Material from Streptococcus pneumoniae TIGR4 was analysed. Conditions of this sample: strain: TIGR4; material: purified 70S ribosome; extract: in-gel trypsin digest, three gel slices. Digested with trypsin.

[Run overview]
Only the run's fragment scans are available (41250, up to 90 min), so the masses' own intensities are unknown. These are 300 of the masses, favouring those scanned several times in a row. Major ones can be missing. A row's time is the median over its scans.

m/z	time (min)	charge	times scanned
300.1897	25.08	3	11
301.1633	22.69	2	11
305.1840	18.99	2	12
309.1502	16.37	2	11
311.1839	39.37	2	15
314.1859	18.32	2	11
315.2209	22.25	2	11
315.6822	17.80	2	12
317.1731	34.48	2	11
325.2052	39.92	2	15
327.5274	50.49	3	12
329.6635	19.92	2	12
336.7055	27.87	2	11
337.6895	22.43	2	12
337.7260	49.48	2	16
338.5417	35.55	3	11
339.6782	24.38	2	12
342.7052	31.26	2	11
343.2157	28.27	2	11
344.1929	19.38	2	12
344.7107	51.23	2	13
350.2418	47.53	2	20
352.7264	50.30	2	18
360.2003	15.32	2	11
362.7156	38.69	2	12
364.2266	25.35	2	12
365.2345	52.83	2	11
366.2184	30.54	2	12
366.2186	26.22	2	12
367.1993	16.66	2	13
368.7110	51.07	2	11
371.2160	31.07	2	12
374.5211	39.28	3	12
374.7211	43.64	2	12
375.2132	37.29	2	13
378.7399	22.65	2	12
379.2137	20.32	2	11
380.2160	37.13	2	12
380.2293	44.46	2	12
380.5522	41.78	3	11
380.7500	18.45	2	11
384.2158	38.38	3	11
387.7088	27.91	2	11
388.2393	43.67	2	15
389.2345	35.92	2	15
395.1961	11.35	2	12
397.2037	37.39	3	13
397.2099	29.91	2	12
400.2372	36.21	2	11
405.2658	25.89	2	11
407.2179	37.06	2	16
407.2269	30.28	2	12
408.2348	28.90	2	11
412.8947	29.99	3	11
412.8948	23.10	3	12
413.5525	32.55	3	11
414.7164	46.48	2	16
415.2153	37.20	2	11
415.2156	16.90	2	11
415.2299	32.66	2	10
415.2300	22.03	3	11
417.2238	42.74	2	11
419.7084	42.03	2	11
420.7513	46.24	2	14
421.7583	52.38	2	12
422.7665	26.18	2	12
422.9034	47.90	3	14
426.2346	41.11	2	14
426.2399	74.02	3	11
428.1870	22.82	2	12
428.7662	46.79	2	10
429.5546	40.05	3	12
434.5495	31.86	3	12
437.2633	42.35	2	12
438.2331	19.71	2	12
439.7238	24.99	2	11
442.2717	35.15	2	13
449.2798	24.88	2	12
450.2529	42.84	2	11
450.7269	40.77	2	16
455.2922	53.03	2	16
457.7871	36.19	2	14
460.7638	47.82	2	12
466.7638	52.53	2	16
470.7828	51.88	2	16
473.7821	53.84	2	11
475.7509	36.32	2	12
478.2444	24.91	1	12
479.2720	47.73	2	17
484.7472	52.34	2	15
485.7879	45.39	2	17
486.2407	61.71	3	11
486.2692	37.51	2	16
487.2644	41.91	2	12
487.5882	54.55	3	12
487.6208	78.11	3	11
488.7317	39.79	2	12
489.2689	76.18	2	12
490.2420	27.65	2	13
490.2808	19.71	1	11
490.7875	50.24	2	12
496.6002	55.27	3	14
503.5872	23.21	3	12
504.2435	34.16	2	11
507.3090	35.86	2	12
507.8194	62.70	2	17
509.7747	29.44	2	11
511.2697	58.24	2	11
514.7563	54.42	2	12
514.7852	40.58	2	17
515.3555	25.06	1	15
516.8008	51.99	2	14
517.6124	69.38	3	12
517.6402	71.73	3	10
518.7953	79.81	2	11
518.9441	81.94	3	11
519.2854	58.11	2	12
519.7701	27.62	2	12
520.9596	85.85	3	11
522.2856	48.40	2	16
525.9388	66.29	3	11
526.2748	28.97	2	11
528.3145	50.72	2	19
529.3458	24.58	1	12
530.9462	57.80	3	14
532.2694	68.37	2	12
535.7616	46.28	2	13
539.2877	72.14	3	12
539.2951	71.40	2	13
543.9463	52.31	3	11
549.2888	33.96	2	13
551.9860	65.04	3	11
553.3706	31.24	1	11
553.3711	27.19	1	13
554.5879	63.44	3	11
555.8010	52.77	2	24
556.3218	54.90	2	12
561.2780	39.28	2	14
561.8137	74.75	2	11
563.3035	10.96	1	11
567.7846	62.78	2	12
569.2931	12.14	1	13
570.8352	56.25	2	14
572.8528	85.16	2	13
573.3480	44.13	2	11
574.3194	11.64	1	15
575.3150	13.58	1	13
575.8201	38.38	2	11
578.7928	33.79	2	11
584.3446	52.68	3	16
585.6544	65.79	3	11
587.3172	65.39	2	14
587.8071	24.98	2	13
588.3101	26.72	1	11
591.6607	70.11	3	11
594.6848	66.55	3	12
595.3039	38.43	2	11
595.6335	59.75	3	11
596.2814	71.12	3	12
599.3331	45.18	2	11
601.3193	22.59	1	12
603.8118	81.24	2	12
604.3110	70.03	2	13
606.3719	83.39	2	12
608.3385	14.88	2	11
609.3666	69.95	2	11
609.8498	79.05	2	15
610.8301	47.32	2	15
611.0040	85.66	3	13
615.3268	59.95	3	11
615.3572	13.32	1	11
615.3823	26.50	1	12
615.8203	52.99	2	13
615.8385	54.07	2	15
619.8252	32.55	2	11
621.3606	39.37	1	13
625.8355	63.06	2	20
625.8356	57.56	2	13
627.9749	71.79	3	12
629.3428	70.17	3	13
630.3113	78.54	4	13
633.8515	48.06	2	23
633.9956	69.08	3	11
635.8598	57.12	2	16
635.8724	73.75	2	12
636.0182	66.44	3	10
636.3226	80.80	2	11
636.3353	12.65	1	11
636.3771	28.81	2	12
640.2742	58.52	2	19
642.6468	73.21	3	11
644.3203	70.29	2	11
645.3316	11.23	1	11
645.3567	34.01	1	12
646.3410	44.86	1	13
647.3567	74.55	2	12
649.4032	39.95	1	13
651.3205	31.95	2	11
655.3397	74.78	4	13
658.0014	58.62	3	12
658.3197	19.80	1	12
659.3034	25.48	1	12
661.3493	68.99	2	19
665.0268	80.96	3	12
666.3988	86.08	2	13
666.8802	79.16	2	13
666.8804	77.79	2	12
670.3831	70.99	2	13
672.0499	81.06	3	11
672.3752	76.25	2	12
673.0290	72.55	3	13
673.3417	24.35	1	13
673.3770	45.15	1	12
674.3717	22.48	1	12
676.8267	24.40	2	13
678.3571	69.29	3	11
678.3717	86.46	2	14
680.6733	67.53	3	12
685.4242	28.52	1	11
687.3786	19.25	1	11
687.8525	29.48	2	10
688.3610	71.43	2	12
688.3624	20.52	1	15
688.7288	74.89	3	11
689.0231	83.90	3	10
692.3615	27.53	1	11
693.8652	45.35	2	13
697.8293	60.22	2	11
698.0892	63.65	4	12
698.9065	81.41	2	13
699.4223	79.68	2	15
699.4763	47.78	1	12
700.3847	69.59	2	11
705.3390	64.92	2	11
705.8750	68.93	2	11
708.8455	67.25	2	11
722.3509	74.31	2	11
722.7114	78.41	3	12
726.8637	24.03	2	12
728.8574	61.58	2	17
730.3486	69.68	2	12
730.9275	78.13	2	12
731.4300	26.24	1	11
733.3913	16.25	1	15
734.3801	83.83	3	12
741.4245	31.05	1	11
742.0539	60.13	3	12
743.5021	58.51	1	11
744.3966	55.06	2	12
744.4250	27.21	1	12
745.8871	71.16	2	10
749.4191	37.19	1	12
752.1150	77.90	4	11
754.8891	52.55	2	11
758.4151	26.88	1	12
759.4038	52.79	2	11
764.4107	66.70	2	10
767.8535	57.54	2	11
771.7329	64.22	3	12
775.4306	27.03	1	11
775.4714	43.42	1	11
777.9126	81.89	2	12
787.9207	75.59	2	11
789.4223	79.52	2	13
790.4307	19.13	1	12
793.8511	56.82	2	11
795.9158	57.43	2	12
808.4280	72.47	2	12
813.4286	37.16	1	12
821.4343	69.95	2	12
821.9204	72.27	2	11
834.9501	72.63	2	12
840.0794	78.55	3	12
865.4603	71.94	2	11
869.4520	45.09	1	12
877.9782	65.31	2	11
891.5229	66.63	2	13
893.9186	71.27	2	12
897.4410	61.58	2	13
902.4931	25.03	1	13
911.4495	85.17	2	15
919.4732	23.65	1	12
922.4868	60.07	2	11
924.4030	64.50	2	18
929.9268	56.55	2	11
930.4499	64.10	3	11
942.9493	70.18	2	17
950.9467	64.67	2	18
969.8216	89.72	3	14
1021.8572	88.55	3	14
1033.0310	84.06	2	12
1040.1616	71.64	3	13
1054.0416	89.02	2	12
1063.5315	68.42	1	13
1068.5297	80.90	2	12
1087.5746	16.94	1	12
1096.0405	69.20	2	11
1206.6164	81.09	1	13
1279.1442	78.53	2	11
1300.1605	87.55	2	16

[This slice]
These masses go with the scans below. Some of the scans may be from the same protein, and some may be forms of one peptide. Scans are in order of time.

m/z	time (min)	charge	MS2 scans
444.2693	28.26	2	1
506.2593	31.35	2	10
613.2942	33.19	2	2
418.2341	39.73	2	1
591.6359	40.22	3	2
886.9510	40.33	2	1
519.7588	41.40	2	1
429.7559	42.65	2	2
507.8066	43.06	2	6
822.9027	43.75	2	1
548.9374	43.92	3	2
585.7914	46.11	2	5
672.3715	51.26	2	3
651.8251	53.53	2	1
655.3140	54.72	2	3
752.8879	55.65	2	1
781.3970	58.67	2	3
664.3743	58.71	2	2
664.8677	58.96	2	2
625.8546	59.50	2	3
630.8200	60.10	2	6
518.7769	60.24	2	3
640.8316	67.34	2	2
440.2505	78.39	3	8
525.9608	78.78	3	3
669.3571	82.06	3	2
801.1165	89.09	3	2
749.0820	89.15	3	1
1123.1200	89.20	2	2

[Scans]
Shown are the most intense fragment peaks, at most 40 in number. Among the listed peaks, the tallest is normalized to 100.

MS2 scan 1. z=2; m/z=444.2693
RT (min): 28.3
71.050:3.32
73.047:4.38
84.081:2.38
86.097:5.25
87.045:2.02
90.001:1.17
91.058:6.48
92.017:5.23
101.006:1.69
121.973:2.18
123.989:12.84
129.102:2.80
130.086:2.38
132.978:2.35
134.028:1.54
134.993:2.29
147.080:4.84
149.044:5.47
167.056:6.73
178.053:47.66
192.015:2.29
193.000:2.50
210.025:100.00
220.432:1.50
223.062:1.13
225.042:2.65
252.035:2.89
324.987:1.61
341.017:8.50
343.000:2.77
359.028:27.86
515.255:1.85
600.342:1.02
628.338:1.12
Match: TREQLLK (0.85)
Identified fragments: 84.081 (immonium K-NH3), 86.097 (immonium L/I), 129.102 (y1-H2O), 130.086 (y1-NH3), 515.255 (b4), 600.342 (a5), 628.338 (b5)

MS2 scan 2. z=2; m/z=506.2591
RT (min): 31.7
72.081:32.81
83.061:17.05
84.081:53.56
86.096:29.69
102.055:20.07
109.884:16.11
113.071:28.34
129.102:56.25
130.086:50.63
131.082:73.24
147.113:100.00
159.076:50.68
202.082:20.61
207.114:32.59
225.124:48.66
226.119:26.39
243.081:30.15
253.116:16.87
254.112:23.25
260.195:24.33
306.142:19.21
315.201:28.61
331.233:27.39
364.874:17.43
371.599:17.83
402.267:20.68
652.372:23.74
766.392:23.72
Match: ASSNSYAAIK (0.99)
Identified fragments: 84.081 (immonium K-NH3), 86.096 (immonium L/I), 129.102 (y1-H2O), 130.086 (y1-NH3), 131.082 (a2), 147.113 (y1), 159.076 (b2), 202.082 (internal SN), 260.195 (y2), 306.142 (internal YAA), 331.233 (y3), 402.267 (y4), 652.372 (y6)

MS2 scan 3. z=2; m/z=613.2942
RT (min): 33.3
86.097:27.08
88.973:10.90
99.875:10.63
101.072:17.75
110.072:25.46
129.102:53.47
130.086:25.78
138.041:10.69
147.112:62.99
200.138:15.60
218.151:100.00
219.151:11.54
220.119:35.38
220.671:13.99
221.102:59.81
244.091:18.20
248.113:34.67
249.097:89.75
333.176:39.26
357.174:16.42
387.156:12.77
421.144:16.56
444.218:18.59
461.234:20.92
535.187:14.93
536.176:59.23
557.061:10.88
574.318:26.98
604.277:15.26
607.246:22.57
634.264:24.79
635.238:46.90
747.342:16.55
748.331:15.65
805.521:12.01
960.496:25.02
Match: QHGDDVLQDAK (0.99)
Identified fragments: 86.097 (immonium L/I), 101.072 (a1), 110.072 (immonium H), 129.102 (y1-H2O), 130.086 (y1-NH3), 147.112 (y1), 200.138 (y2-H2O), 218.151 (y2), 244.091 (internal QD), 248.113 (b2-H2O), 249.097 (b2-NH3), 333.176 (y3), 357.174 (internal LQD), 421.144 (b4-NH3), 461.234 (y4), 535.187 (b5-H2O), 536.176 (b5-NH3), 574.318 (y5), 635.238 (b6-NH3), 747.342 (b7-H2O), 748.331 (b7-NH3)

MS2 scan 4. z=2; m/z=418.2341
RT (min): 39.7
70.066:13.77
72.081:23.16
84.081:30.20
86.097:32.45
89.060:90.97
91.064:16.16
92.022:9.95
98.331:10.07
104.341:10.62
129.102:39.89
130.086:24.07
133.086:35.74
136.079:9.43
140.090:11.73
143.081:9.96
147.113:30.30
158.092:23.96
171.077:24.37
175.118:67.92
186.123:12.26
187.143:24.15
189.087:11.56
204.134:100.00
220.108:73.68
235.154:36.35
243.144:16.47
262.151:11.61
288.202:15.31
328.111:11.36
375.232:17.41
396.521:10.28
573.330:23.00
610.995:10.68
Match: unknown

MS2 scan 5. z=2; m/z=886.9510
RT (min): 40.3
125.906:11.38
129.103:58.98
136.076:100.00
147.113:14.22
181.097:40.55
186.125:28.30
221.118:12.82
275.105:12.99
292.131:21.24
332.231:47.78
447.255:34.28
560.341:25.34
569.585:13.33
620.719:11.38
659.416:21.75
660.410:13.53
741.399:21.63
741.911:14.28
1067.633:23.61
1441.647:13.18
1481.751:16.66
Match: YQGGDNAGHTIVIDGKK (0.90)
Identified fragments: 129.103 (y1-H2O), 136.076 (immonium Y), 147.113 (y1), 186.125 (internal GK), 275.105 (b2-NH3), 292.131 (b2), 332.231 (y3), 447.255 (y4), 560.341 (y5), 659.416 (y6), 741.399 (y15²⁺), 1067.633 (y10), 1441.647 (b14), 1481.751 (y15)

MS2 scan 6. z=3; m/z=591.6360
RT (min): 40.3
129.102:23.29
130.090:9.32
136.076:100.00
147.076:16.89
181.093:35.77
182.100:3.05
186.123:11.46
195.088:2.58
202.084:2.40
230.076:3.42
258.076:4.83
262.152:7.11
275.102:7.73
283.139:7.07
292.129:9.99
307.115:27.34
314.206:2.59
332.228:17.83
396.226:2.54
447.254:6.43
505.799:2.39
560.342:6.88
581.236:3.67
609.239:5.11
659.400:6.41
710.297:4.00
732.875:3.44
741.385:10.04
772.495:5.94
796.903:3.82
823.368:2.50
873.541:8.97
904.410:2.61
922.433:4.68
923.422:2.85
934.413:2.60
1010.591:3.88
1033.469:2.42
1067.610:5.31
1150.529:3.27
Same neutral mass as scan 5, in a different charge state and at about the same time. The peaks in common include that scan's b2, y3, y4, y5, y6, y10 and y15²⁺.
Match: YQGGDNAGHTIVIDGKK (0.99)
Identified fragments: 129.102 (y1-H2O), 136.076 (immonium Y), 186.123 (internal GK), 195.088 (internal GH), 230.076 (internal DN), 275.102 (b2-NH3), 292.129 (b2), 314.206 (internal TIV), 332.228 (y3), 447.254 (y4), 505.799 (y9²⁺), 560.342 (y5), 659.400 (y6), 732.875 (y15-NH3²⁺), 741.385 (y15²⁺), 772.495 (y7), 796.903 (y16-NH3²⁺), 873.541 (y8), 1010.591 (y9), 1067.610 (y10)

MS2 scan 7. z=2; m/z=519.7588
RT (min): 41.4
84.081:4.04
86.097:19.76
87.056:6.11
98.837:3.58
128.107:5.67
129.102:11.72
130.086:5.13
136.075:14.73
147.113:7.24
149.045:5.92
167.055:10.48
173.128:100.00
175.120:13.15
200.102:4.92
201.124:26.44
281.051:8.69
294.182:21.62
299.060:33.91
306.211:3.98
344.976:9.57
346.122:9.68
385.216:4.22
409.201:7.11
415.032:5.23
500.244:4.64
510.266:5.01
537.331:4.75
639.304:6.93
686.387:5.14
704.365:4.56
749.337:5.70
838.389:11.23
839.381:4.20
Match: SLAQTEDFK (0.99)
Identified fragments: 84.081 (immonium K-NH3), 86.097 (immonium L/I), 129.102 (y1-H2O), 130.086 (y1-NH3), 147.113 (y1), 173.128 (a2), 200.102 (internal AQ), 201.124 (b2), 294.182 (y2), 346.122 (internal TED), 409.201 (y3), 639.304 (y5), 749.337 (y6-H2O), 838.389 (y7)

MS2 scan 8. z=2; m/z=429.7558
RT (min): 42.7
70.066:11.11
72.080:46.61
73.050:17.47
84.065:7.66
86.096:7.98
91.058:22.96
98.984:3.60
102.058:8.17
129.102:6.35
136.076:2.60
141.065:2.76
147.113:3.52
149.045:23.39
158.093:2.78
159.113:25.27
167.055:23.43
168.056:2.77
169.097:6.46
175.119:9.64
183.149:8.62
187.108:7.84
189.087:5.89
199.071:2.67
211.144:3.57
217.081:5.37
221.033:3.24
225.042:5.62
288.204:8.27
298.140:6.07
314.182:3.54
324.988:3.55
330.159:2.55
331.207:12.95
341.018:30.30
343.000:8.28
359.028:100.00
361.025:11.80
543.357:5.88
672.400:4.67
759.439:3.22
Match: VSELVGVR (0.99)
Identified fragments: 72.080 (immonium V), 86.096 (immonium L/I), 158.093 (y1-NH3), 159.113 (a2), 169.097 (b2-H2O), 175.119 (y1), 187.108 (b2), 298.140 (b3-H2O), 314.182 (y3-NH3), 331.207 (y3), 543.357 (y5), 672.400 (y6), 759.439 (y7)

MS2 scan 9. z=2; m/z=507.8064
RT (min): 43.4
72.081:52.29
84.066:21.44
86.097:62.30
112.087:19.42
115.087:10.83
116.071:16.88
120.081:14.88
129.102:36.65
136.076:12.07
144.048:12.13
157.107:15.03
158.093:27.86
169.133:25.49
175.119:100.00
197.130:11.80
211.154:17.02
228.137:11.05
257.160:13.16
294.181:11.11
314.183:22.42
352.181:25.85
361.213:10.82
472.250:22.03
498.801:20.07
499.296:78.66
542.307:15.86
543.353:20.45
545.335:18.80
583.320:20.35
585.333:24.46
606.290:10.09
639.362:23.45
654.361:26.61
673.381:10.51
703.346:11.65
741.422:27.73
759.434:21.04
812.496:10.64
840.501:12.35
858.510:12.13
Relative to scan 8, this peptide measures about 156.10 Da heavier. Recurring here: scan 8's y1, y5 and y7.
Match: RVSELVGVR (0.99)
Identified fragments: 72.081 (immonium V), 86.097 (immonium L/I), 112.087 (immonium R-NH3), 157.107 (y1-H2O), 158.093 (y1-NH3), 175.119 (y1), 257.160 (y2-NH3), 314.183 (y3-NH3), 472.250 (b4), 498.801 (precursor-H2O²⁺), 499.296 (precursor-NH3²⁺), 543.353 (y5), 585.333 (b5), 741.422 (b7), 759.434 (y7), 812.496 (a8), 840.501 (b8), 858.510 (y8)

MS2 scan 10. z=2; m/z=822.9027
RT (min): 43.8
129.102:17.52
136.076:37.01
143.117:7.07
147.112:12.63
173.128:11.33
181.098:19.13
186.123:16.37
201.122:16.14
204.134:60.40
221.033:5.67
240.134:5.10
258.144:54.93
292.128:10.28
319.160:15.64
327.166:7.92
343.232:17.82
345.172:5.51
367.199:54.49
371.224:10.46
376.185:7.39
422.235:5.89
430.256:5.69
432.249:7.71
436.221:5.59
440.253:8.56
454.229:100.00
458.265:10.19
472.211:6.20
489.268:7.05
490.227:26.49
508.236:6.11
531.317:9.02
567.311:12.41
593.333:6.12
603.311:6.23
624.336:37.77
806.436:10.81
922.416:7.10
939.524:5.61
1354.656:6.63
Compared with scan 6, this peptide measures about 128.10 Da lighter. Shared peaks include that scan's b2. Moved by the same mass: that scan's y3 to 204.134 (y2 here), y4 to 319.160 (y3 here), y5 to 432.249 (y4 here), y6 to 531.317 (y5 here), y10 to 939.524 (y9 here).
Match: YQGGDNAGHTIVIDGK (0.90)
Identified fragments: 129.102 (y1-H2O), 136.076 (immonium Y), 147.112 (y1), 186.123 (y2-H2O), 204.134 (y2), 292.128 (b2), 319.160 (y3), 432.249 (y4), 531.317 (y5), 939.524 (y9)

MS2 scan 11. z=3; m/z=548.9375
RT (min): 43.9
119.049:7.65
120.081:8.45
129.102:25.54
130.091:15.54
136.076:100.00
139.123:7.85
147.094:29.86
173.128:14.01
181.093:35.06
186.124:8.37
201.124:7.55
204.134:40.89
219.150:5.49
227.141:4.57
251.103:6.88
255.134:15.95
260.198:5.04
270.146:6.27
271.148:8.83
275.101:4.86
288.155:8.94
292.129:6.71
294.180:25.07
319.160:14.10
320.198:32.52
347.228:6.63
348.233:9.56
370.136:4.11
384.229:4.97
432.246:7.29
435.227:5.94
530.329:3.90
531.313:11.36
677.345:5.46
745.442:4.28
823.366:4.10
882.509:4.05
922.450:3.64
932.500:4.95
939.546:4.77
The same neutral mass as scan 10, at another charge and at about the same time. Recurring here: that scan's b2, y2, y3, y4 and y5.
Match: YQGGDNAGHTIVIDGK (0.90)
Identified fragments: 129.102 (y1-H2O), 136.076 (immonium Y), 186.124 (y2-H2O), 204.134 (y2), 275.101 (b2-NH3), 292.129 (b2), 319.160 (y3), 432.246 (y4), 531.313 (y5), 677.345 (y14²⁺), 745.442 (y7), 882.509 (y8)

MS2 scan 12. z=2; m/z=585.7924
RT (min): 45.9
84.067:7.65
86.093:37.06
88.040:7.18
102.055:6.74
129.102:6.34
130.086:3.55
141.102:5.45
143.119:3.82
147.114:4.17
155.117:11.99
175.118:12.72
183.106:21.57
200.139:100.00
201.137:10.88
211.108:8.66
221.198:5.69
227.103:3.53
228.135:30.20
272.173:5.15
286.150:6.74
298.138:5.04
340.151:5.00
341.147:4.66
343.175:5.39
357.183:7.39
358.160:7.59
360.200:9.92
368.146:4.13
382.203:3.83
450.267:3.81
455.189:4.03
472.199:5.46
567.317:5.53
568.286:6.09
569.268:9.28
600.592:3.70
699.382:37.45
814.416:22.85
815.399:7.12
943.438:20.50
Match: NLEDLPENAR (0.99)
Identified fragments: 86.093 (immonium L/I), 88.040 (immonium D), 102.055 (immonium E), 175.118 (y1), 200.139 (a2), 211.108 (b2-NH3), 227.103 (internal PE), 228.135 (b2), 340.151 (b3-NH3), 341.147 (internal PEN), 343.175 (y3-NH3), 357.183 (b3), 358.160 (internal LED), 360.200 (y3), 472.199 (b4), 568.286 (y5-H2O), 569.268 (y5-NH3), 699.382 (y6), 814.416 (y7), 943.438 (y8)

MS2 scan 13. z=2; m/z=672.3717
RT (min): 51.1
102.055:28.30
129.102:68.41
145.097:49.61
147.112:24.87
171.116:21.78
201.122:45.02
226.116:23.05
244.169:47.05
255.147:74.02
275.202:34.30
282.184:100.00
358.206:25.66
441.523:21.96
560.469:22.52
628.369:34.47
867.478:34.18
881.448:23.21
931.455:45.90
Match: ISVIGNGM(+15.99)VVNPK (0.90)
Identified fragments: 129.102 (y1-H2O), 147.112 (y1), 201.122 (b2), 358.206 (y3), 931.455 (y9)

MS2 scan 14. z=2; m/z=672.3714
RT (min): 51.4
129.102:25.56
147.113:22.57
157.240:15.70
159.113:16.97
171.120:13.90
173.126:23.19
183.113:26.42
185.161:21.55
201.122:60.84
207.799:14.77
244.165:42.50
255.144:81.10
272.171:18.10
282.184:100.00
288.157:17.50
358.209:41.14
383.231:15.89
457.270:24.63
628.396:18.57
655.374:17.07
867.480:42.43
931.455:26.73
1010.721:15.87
The same precursor as scan 13 and at about the same time. Shared peaks include that scan's b2, y1, y3 and y9.
Match: ISVIGNGM(+15.99)VVNPK (0.99)
Identified fragments: 129.102 (y1-H2O), 147.113 (y1), 173.126 (a2), 183.113 (b2-H2O), 201.122 (b2), 244.165 (y2), 282.184 (b3-H2O), 358.209 (y3), 457.270 (y4), 931.455 (y9)

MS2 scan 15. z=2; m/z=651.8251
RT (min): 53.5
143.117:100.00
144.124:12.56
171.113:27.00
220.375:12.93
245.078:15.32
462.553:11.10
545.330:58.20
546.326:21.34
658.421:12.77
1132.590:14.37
Match: AVDEDDIPSLTK (0.90)
Identified fragments: 143.117 (a2), 171.113 (b2), 245.078 (internal DE), 545.330 (y5), 658.421 (y6)

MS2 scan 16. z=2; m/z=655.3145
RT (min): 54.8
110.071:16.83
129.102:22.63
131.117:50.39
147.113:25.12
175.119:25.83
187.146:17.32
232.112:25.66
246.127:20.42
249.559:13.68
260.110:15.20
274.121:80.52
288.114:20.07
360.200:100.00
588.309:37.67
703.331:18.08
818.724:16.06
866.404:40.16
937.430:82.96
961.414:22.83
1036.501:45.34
Match: IC(+57.02)VAYDLDGQR (0.99)
Identified fragments: 175.119 (y1), 246.127 (a2), 274.121 (b2), 360.200 (y3), 588.309 (y5), 703.331 (y6), 866.404 (y7), 937.430 (y8), 1036.501 (y9)

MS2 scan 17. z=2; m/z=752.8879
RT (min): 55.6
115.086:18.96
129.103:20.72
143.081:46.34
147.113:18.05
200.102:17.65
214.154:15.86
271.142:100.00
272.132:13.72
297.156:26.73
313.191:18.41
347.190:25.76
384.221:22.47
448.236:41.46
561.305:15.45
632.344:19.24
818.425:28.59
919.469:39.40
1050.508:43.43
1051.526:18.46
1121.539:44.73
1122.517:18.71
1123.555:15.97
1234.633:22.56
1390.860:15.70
Match: AAQLAMTGEALTAEK (0.99)
Identified fragments: 115.086 (a2), 129.103 (y1-H2O), 143.081 (b2), 147.113 (y1), 200.102 (internal AQ), 271.142 (b3), 347.190 (y3), 384.221 (b4), 448.236 (y4), 818.425 (y8), 919.469 (y9), 1050.508 (y10), 1121.539 (y11), 1234.633 (y12)

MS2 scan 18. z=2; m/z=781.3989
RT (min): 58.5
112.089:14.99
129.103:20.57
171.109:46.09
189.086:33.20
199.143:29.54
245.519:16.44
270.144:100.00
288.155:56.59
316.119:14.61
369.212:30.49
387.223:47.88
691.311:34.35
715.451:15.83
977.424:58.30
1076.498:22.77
Match: TSVVVVGTQWGDEGK (0.90)
Identified fragments: 129.103 (y1-H2O), 189.086 (b2), 199.143 (internal VV), 270.144 (b3-H2O), 288.155 (b3), 369.212 (b4-H2O), 387.223 (b4), 977.424 (y9), 1076.498 (y10)

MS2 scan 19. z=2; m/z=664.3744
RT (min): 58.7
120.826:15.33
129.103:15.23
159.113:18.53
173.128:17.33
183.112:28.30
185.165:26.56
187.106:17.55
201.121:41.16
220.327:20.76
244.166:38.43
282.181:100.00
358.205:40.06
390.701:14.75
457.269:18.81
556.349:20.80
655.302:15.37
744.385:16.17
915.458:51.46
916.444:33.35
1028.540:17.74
Relative to scan 14, the neutral mass is about 15.99 Da lighter. Shared peaks include scan 14's b2, y2, y3 and y4. Moved by the same mass: that scan's y9 to 915.458.
Match: ISVIGNGMVVNPK (0.99)
Identified fragments: 159.113 (internal SV-CO), 173.128 (a2), 183.112 (b2-H2O), 187.106 (internal SV), 201.121 (b2), 244.166 (y2), 282.181 (b3-H2O), 358.205 (y3), 457.269 (y4), 556.349 (y5), 744.385 (y7), 915.458 (y9), 1028.540 (y10)

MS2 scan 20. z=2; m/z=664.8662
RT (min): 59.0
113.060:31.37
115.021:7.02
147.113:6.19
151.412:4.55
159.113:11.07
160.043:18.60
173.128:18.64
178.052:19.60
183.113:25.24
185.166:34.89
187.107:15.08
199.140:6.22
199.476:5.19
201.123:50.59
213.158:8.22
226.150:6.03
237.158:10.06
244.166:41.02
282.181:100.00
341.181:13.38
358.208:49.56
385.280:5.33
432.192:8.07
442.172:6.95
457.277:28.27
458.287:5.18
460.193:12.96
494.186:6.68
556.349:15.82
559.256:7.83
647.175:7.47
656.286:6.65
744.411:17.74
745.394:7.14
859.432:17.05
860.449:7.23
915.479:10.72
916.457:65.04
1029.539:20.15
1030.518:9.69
Against scan 19, this peptide measures about 0.98 Da heavier. Shared peaks include scan 19's b2, y2, y3, y4 and y5. Moved by the same mass: scan 19's y9 to 916.457, y10 to 1029.539.
Match: ISVIGN(+0.98)GMVVNPK (0.98)
Identified fragments: 147.113 (y1), 159.113 (internal SV-CO), 173.128 (a2), 183.113 (b2-H2O), 185.166 (internal VI-CO), 187.107 (internal SV), 201.123 (b2), 213.158 (internal VI), 244.166 (y2), 282.181 (b3-H2O), 341.181 (y3-NH3), 358.208 (y3), 457.277 (y4), 556.349 (y5), 744.411 (y7), 859.432 (y8), 916.457 (y9), 1029.539 (y10)

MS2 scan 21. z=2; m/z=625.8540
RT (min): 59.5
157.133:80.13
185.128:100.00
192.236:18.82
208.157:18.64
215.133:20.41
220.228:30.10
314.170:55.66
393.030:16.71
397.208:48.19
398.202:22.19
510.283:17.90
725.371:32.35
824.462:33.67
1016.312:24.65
Match: IAELVNTISYK (0.99)
Identified fragments: 157.133 (a2), 185.128 (b2), 314.170 (b3), 397.208 (y3), 510.283 (y4), 725.371 (y6), 824.462 (y7)

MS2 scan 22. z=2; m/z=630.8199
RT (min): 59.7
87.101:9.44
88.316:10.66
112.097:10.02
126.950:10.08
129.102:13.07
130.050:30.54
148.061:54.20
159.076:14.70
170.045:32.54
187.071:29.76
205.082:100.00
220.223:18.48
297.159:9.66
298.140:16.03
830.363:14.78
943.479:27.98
Match: KEEQLDSLIGE (0.90)
Identified fragments: 130.050 (y1-H2O), 148.061 (y1), 187.071 (y2-H2O), 205.082 (y2), 943.479 (b8)

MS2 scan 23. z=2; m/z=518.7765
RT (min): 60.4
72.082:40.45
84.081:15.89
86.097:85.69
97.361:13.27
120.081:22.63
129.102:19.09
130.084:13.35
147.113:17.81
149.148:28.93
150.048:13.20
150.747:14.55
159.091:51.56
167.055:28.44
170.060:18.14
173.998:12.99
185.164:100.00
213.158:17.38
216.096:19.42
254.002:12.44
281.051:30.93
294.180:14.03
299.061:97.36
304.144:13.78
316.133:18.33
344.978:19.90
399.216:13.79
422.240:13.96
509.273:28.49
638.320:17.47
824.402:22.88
Match: LVWESQFK (0.99)
Identified fragments: 72.082 (immonium V), 84.081 (immonium K-NH3), 86.097 (immonium L/I), 120.081 (immonium F), 129.102 (y1-H2O), 130.084 (y1-NH3), 147.113 (y1), 159.091 (immonium W), 185.164 (a2), 213.158 (b2), 216.096 (internal SQ), 294.180 (y2), 316.133 (internal WE), 422.240 (y3), 509.273 (y4), 638.320 (y5), 824.402 (y6)

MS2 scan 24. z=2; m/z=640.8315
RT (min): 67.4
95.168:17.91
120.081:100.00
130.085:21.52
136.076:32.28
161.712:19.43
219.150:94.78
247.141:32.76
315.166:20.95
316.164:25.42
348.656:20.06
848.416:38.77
Match: VFSVGGDLVEMK (0.60)
Identified fragments: 120.081 (immonium F), 130.085 (y1-NH3), 219.150 (a2), 247.141 (b2), 316.164 (b3-H2O), 848.416 (y8)

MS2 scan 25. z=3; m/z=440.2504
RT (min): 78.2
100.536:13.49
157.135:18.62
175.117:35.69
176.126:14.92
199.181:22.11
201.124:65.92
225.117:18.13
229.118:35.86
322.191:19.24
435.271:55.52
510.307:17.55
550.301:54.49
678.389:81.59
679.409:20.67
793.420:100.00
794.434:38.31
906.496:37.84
Match: IADLLDKDIFR (0.99)
Identified fragments: 157.135 (a2), 175.117 (y1), 201.124 (internal DL-CO), 229.118 (internal DL), 322.191 (y2), 435.271 (y3), 510.307 (y8²⁺), 550.301 (y4), 678.389 (y5), 793.420 (y6), 906.496 (y7)

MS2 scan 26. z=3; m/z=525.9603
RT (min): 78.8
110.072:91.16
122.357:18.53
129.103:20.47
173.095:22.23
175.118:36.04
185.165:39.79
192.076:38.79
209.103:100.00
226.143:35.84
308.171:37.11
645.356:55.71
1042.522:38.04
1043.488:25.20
Match: AHVILPYHIELDR (0.90)
Identified fragments: 110.072 (immonium H), 175.118 (y1), 209.103 (b2), 308.171 (b3), 645.356 (y5), 1042.522 (y8)

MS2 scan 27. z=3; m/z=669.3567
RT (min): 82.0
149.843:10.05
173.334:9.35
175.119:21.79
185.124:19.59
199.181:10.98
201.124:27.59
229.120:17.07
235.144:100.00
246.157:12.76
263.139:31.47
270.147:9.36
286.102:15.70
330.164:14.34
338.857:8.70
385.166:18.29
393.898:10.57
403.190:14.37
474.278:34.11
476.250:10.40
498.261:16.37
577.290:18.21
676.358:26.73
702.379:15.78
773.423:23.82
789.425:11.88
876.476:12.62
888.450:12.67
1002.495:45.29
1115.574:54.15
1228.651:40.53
Match: YVIDTSVILNDALDNGKR (0.99)
Identified fragments: 175.119 (y1), 235.144 (a2), 263.139 (b2), 474.278 (y4), 702.379 (y6), 773.423 (y7), 888.450 (y8), 1002.495 (y9), 1115.574 (y10), 1228.651 (y11)
Probably mixed in: DLTTDLLINESIVTTEAR (3+, m/z 668.69): 246.157 (y2), 330.164 (b3), 577.290 (y5), 676.358 (y6), 876.476 (y8)

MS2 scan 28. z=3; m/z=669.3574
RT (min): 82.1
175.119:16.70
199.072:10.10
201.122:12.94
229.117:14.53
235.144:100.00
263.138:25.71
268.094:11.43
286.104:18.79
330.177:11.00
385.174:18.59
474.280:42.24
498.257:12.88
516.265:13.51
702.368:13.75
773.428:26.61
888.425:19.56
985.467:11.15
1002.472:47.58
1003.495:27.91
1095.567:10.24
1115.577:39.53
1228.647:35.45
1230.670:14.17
Same precursor as scan 27 and at about the same time. The peaks in common include scan 27's b2, y1, y4, y7, y10 and y11.
Match: YVIDTSVILNDALDNGKR (0.90)
Identified fragments: 175.119 (y1), 201.122 (internal ID-CO), 229.117 (internal ID), 235.144 (a2), 263.138 (b2), 474.280 (y4), 773.428 (y7), 985.467 (y9-NH3), 1115.577 (y10), 1228.647 (y11)

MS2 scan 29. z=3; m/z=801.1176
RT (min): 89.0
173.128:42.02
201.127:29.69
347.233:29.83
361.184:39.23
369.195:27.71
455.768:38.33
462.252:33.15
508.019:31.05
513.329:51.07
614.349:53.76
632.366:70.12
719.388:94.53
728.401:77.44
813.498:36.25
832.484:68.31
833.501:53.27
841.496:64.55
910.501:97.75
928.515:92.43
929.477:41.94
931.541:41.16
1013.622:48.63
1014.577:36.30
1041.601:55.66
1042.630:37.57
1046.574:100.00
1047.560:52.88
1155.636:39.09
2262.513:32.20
Match: RVSGITNLSLNSIDVLSGLDTVK (0.99)
Identified fragments: 347.233 (y3), 455.768 (b9-H2O²⁺), 462.252 (y4), 614.349 (y6-H2O), 632.366 (y6), 719.388 (y7), 728.401 (b7), 832.484 (y8), 841.496 (b8), 910.501 (b9-H2O), 928.515 (b9), 931.541 (y9), 1041.601 (b10), 1046.574 (y10), 1155.636 (b11)

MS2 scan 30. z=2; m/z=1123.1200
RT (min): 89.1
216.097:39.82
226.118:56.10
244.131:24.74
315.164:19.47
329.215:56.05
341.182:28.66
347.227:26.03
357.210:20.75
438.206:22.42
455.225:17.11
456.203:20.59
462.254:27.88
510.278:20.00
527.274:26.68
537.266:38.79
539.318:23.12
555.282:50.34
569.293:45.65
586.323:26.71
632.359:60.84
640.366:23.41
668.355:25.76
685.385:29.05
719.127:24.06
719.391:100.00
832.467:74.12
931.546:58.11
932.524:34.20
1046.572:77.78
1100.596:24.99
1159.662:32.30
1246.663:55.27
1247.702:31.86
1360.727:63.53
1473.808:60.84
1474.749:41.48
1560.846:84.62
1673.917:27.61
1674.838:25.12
Against scan 29, the neutral mass is about 156.11 Da lighter. Recurring here: scan 29's y3, y4, y6, y7, y8, y9 and y10. Shifted by that mass: that scan's b8 to 685.385 (b7 here).
Match: VSGITNLSLNSIDVLSGLDTVK (0.99)
Identified fragments: 216.097 (internal TN), 226.118 (b3-H2O), 244.131 (b3), 315.164 (internal NLS), 329.215 (y3-H2O), 347.227 (y3), 357.210 (b4), 462.254 (y4), 555.282 (b6-NH3), 632.359 (y6), 668.355 (b7-NH3), 685.385 (b7), 719.391 (y7), 832.467 (y8), 931.546 (y9), 1046.572 (y10), 1159.662 (y11), 1360.727 (y13), 1473.808 (y14), 1560.846 (y15), 1673.917 (y16)

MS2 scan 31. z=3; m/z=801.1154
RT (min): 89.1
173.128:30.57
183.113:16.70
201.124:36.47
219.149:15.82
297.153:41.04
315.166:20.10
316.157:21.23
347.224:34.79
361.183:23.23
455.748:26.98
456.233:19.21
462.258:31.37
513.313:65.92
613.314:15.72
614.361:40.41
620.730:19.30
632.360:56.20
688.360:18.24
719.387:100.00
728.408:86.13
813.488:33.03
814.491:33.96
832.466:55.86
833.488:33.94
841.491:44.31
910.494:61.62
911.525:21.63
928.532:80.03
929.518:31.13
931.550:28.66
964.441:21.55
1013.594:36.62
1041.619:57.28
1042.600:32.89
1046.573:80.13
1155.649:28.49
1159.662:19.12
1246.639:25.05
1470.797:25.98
The same precursor as scan 29 and at about the same time. Shared peaks include scan 29's b11, y3, y4, y6, y7, y8, y9 and y10.
Match: RVSGITNLSLNSIDVLSGLDTVK (0.99)
Identified fragments: 173.128 (internal LS-CO), 183.113 (internal LS-H2O), 201.124 (internal LS), 297.153 (internal NLS-H2O), 315.166 (internal NLS), 347.224 (y3), 462.258 (y4), 513.313 (b5), 614.361 (b6), 632.360 (y6), 719.387 (y7), 728.408 (b7), 832.466 (y8), 841.491 (b8), 910.494 (b9-H2O), 928.532 (b9), 931.550 (y9), 1041.619 (b10), 1046.573 (y10), 1155.649 (b11), 1159.662 (y11), 1470.797 (b14)

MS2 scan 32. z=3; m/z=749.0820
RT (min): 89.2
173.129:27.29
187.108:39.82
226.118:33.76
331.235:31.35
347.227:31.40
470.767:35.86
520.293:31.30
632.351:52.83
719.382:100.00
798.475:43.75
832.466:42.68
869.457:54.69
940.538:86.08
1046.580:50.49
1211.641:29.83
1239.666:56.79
The same neutral mass as scan 30, at another charge and at about the same time. Shared peaks include that scan's y3, y6, y7, y8 and y10.
Match: VSGITNLSLNSIDVLSGLDTVK (0.90)
Identified fragments: 187.108 (b2), 226.118 (b3-H2O), 347.227 (y3), 632.351 (y6), 719.382 (y7), 832.466 (y8), 1046.580 (y10)

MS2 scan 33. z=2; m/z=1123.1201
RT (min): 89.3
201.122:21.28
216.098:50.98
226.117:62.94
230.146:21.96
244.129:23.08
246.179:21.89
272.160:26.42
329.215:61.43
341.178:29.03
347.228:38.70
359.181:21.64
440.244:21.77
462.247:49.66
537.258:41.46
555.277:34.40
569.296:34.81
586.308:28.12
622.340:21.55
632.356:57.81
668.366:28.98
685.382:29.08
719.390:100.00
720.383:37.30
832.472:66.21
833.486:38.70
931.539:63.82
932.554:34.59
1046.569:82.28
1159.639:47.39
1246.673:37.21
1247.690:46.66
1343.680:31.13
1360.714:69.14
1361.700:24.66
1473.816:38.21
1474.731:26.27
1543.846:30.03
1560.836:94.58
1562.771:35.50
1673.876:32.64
Same precursor as scan 30 and at about the same time. Recurring here: scan 30's y7, y8, y9, y10, y11, y13, y14 and y15.
Match: VSGITNLSLNSIDVLSGLDTVK (0.99)
Identified fragments: 201.122 (internal LS), 216.098 (internal TN), 226.117 (b3-H2O), 244.129 (b3), 246.179 (y2), 272.160 (internal GIT), 329.215 (y3-H2O), 347.228 (y3), 440.244 (b5-H2O), 462.247 (y4), 555.277 (b6-NH3), 632.356 (y6), 668.366 (b7-NH3), 685.382 (b7), 719.390 (y7), 832.472 (y8), 931.539 (y9), 1046.569 (y10), 1159.639 (y11), 1246.673 (y12), 1343.680 (y13-NH3), 1360.714 (y13), 1473.816 (y14), 1560.836 (y15)

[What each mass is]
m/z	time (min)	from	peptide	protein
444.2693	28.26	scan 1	TREQLLK	fabM
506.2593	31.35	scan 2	ASSNSYAAIK	fabM
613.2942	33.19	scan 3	QHGDDVLQDAK	Uncharacterized protein (A0A0H2US49)
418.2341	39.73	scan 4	unlabelled	-
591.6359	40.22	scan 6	YQGGDNAGHTIVIDGKK	purA
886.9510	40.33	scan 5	YQGGDNAGHTIVIDGKK	purA
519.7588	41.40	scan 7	SLAQTEDFK	fabM
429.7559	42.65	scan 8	VSELVGVR	purA
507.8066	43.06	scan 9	RVSELVGVR	purA
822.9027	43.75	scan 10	YQGGDNAGHTIVIDGK	purA
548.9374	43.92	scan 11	YQGGDNAGHTIVIDGK	purA
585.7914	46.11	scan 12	NLEDLPENAR	purA
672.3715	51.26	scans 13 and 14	ISVIGNGM(+15.99)VVNPK	purA
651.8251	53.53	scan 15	AVDEDDIPSLTK	fabM
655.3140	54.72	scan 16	IC(+57.02)VAYDLDGQR	purA
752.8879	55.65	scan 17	AAQLAMTGEALTAEK	fabM
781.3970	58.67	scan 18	TSVVVVGTQWGDEGK	purA
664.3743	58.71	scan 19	ISVIGNGMVVNPK	purA
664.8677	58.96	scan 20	ISVIGN(+0.98)GMVVNPK	purA
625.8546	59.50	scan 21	IAELVNTISYK	fabM
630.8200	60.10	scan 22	KEEQLDSLIGE	Uncharacterized protein (A0A0H2US49)
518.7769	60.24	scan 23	LVWESQFK	fabM
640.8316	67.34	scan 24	VFSVGGDLVEMK (uncertain)	fabM, if the peptide is right
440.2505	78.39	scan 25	IADLLDKDIFR	purA
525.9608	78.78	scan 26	AHVILPYHIELDR	purA
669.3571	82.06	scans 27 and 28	YVIDTSVILNDALDNGKR	purA
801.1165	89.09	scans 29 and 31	RVSGITNLSLNSIDVLSGLDTVK	purA
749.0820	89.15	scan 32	VSGITNLSLNSIDVLSGLDTVK	purA
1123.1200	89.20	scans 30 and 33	VSGITNLSLNSIDVLSGLDTVK	purA

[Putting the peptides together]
- Scans 1, 2, 7, 15, 17, 21 and 23: 7 peptides of Trans-2-decenoyl-[acyl-carrier-protein] isomerase (fabM, Q8DR19). These scans cover residues 71-93, 159-173, 192-198, 203-212, 214-221 and 236-244 of its 261 residues. Scan 24 may belong here too.
- Scans 3 and 22: 2 peptides of Uncharacterized protein (SP_2102, A0A0H2US49). These scans cover residues 75-85 and 93-103 of its 103 residues.
- Scans 5, 6, 8, 9, 10, 11, 12, 13, 14, 16, 18, 19, 20, 25, 26, 27, 28, 29, 30, 31, 32 and 33: 13 peptides of Adenylosuccinate synthetase (purA, P65887). These scans cover residues 2-16, 33-49, 65-77, 102-114, 147-157, 199-216, 319-352, 385-394 and 399-407 of its 428 residues.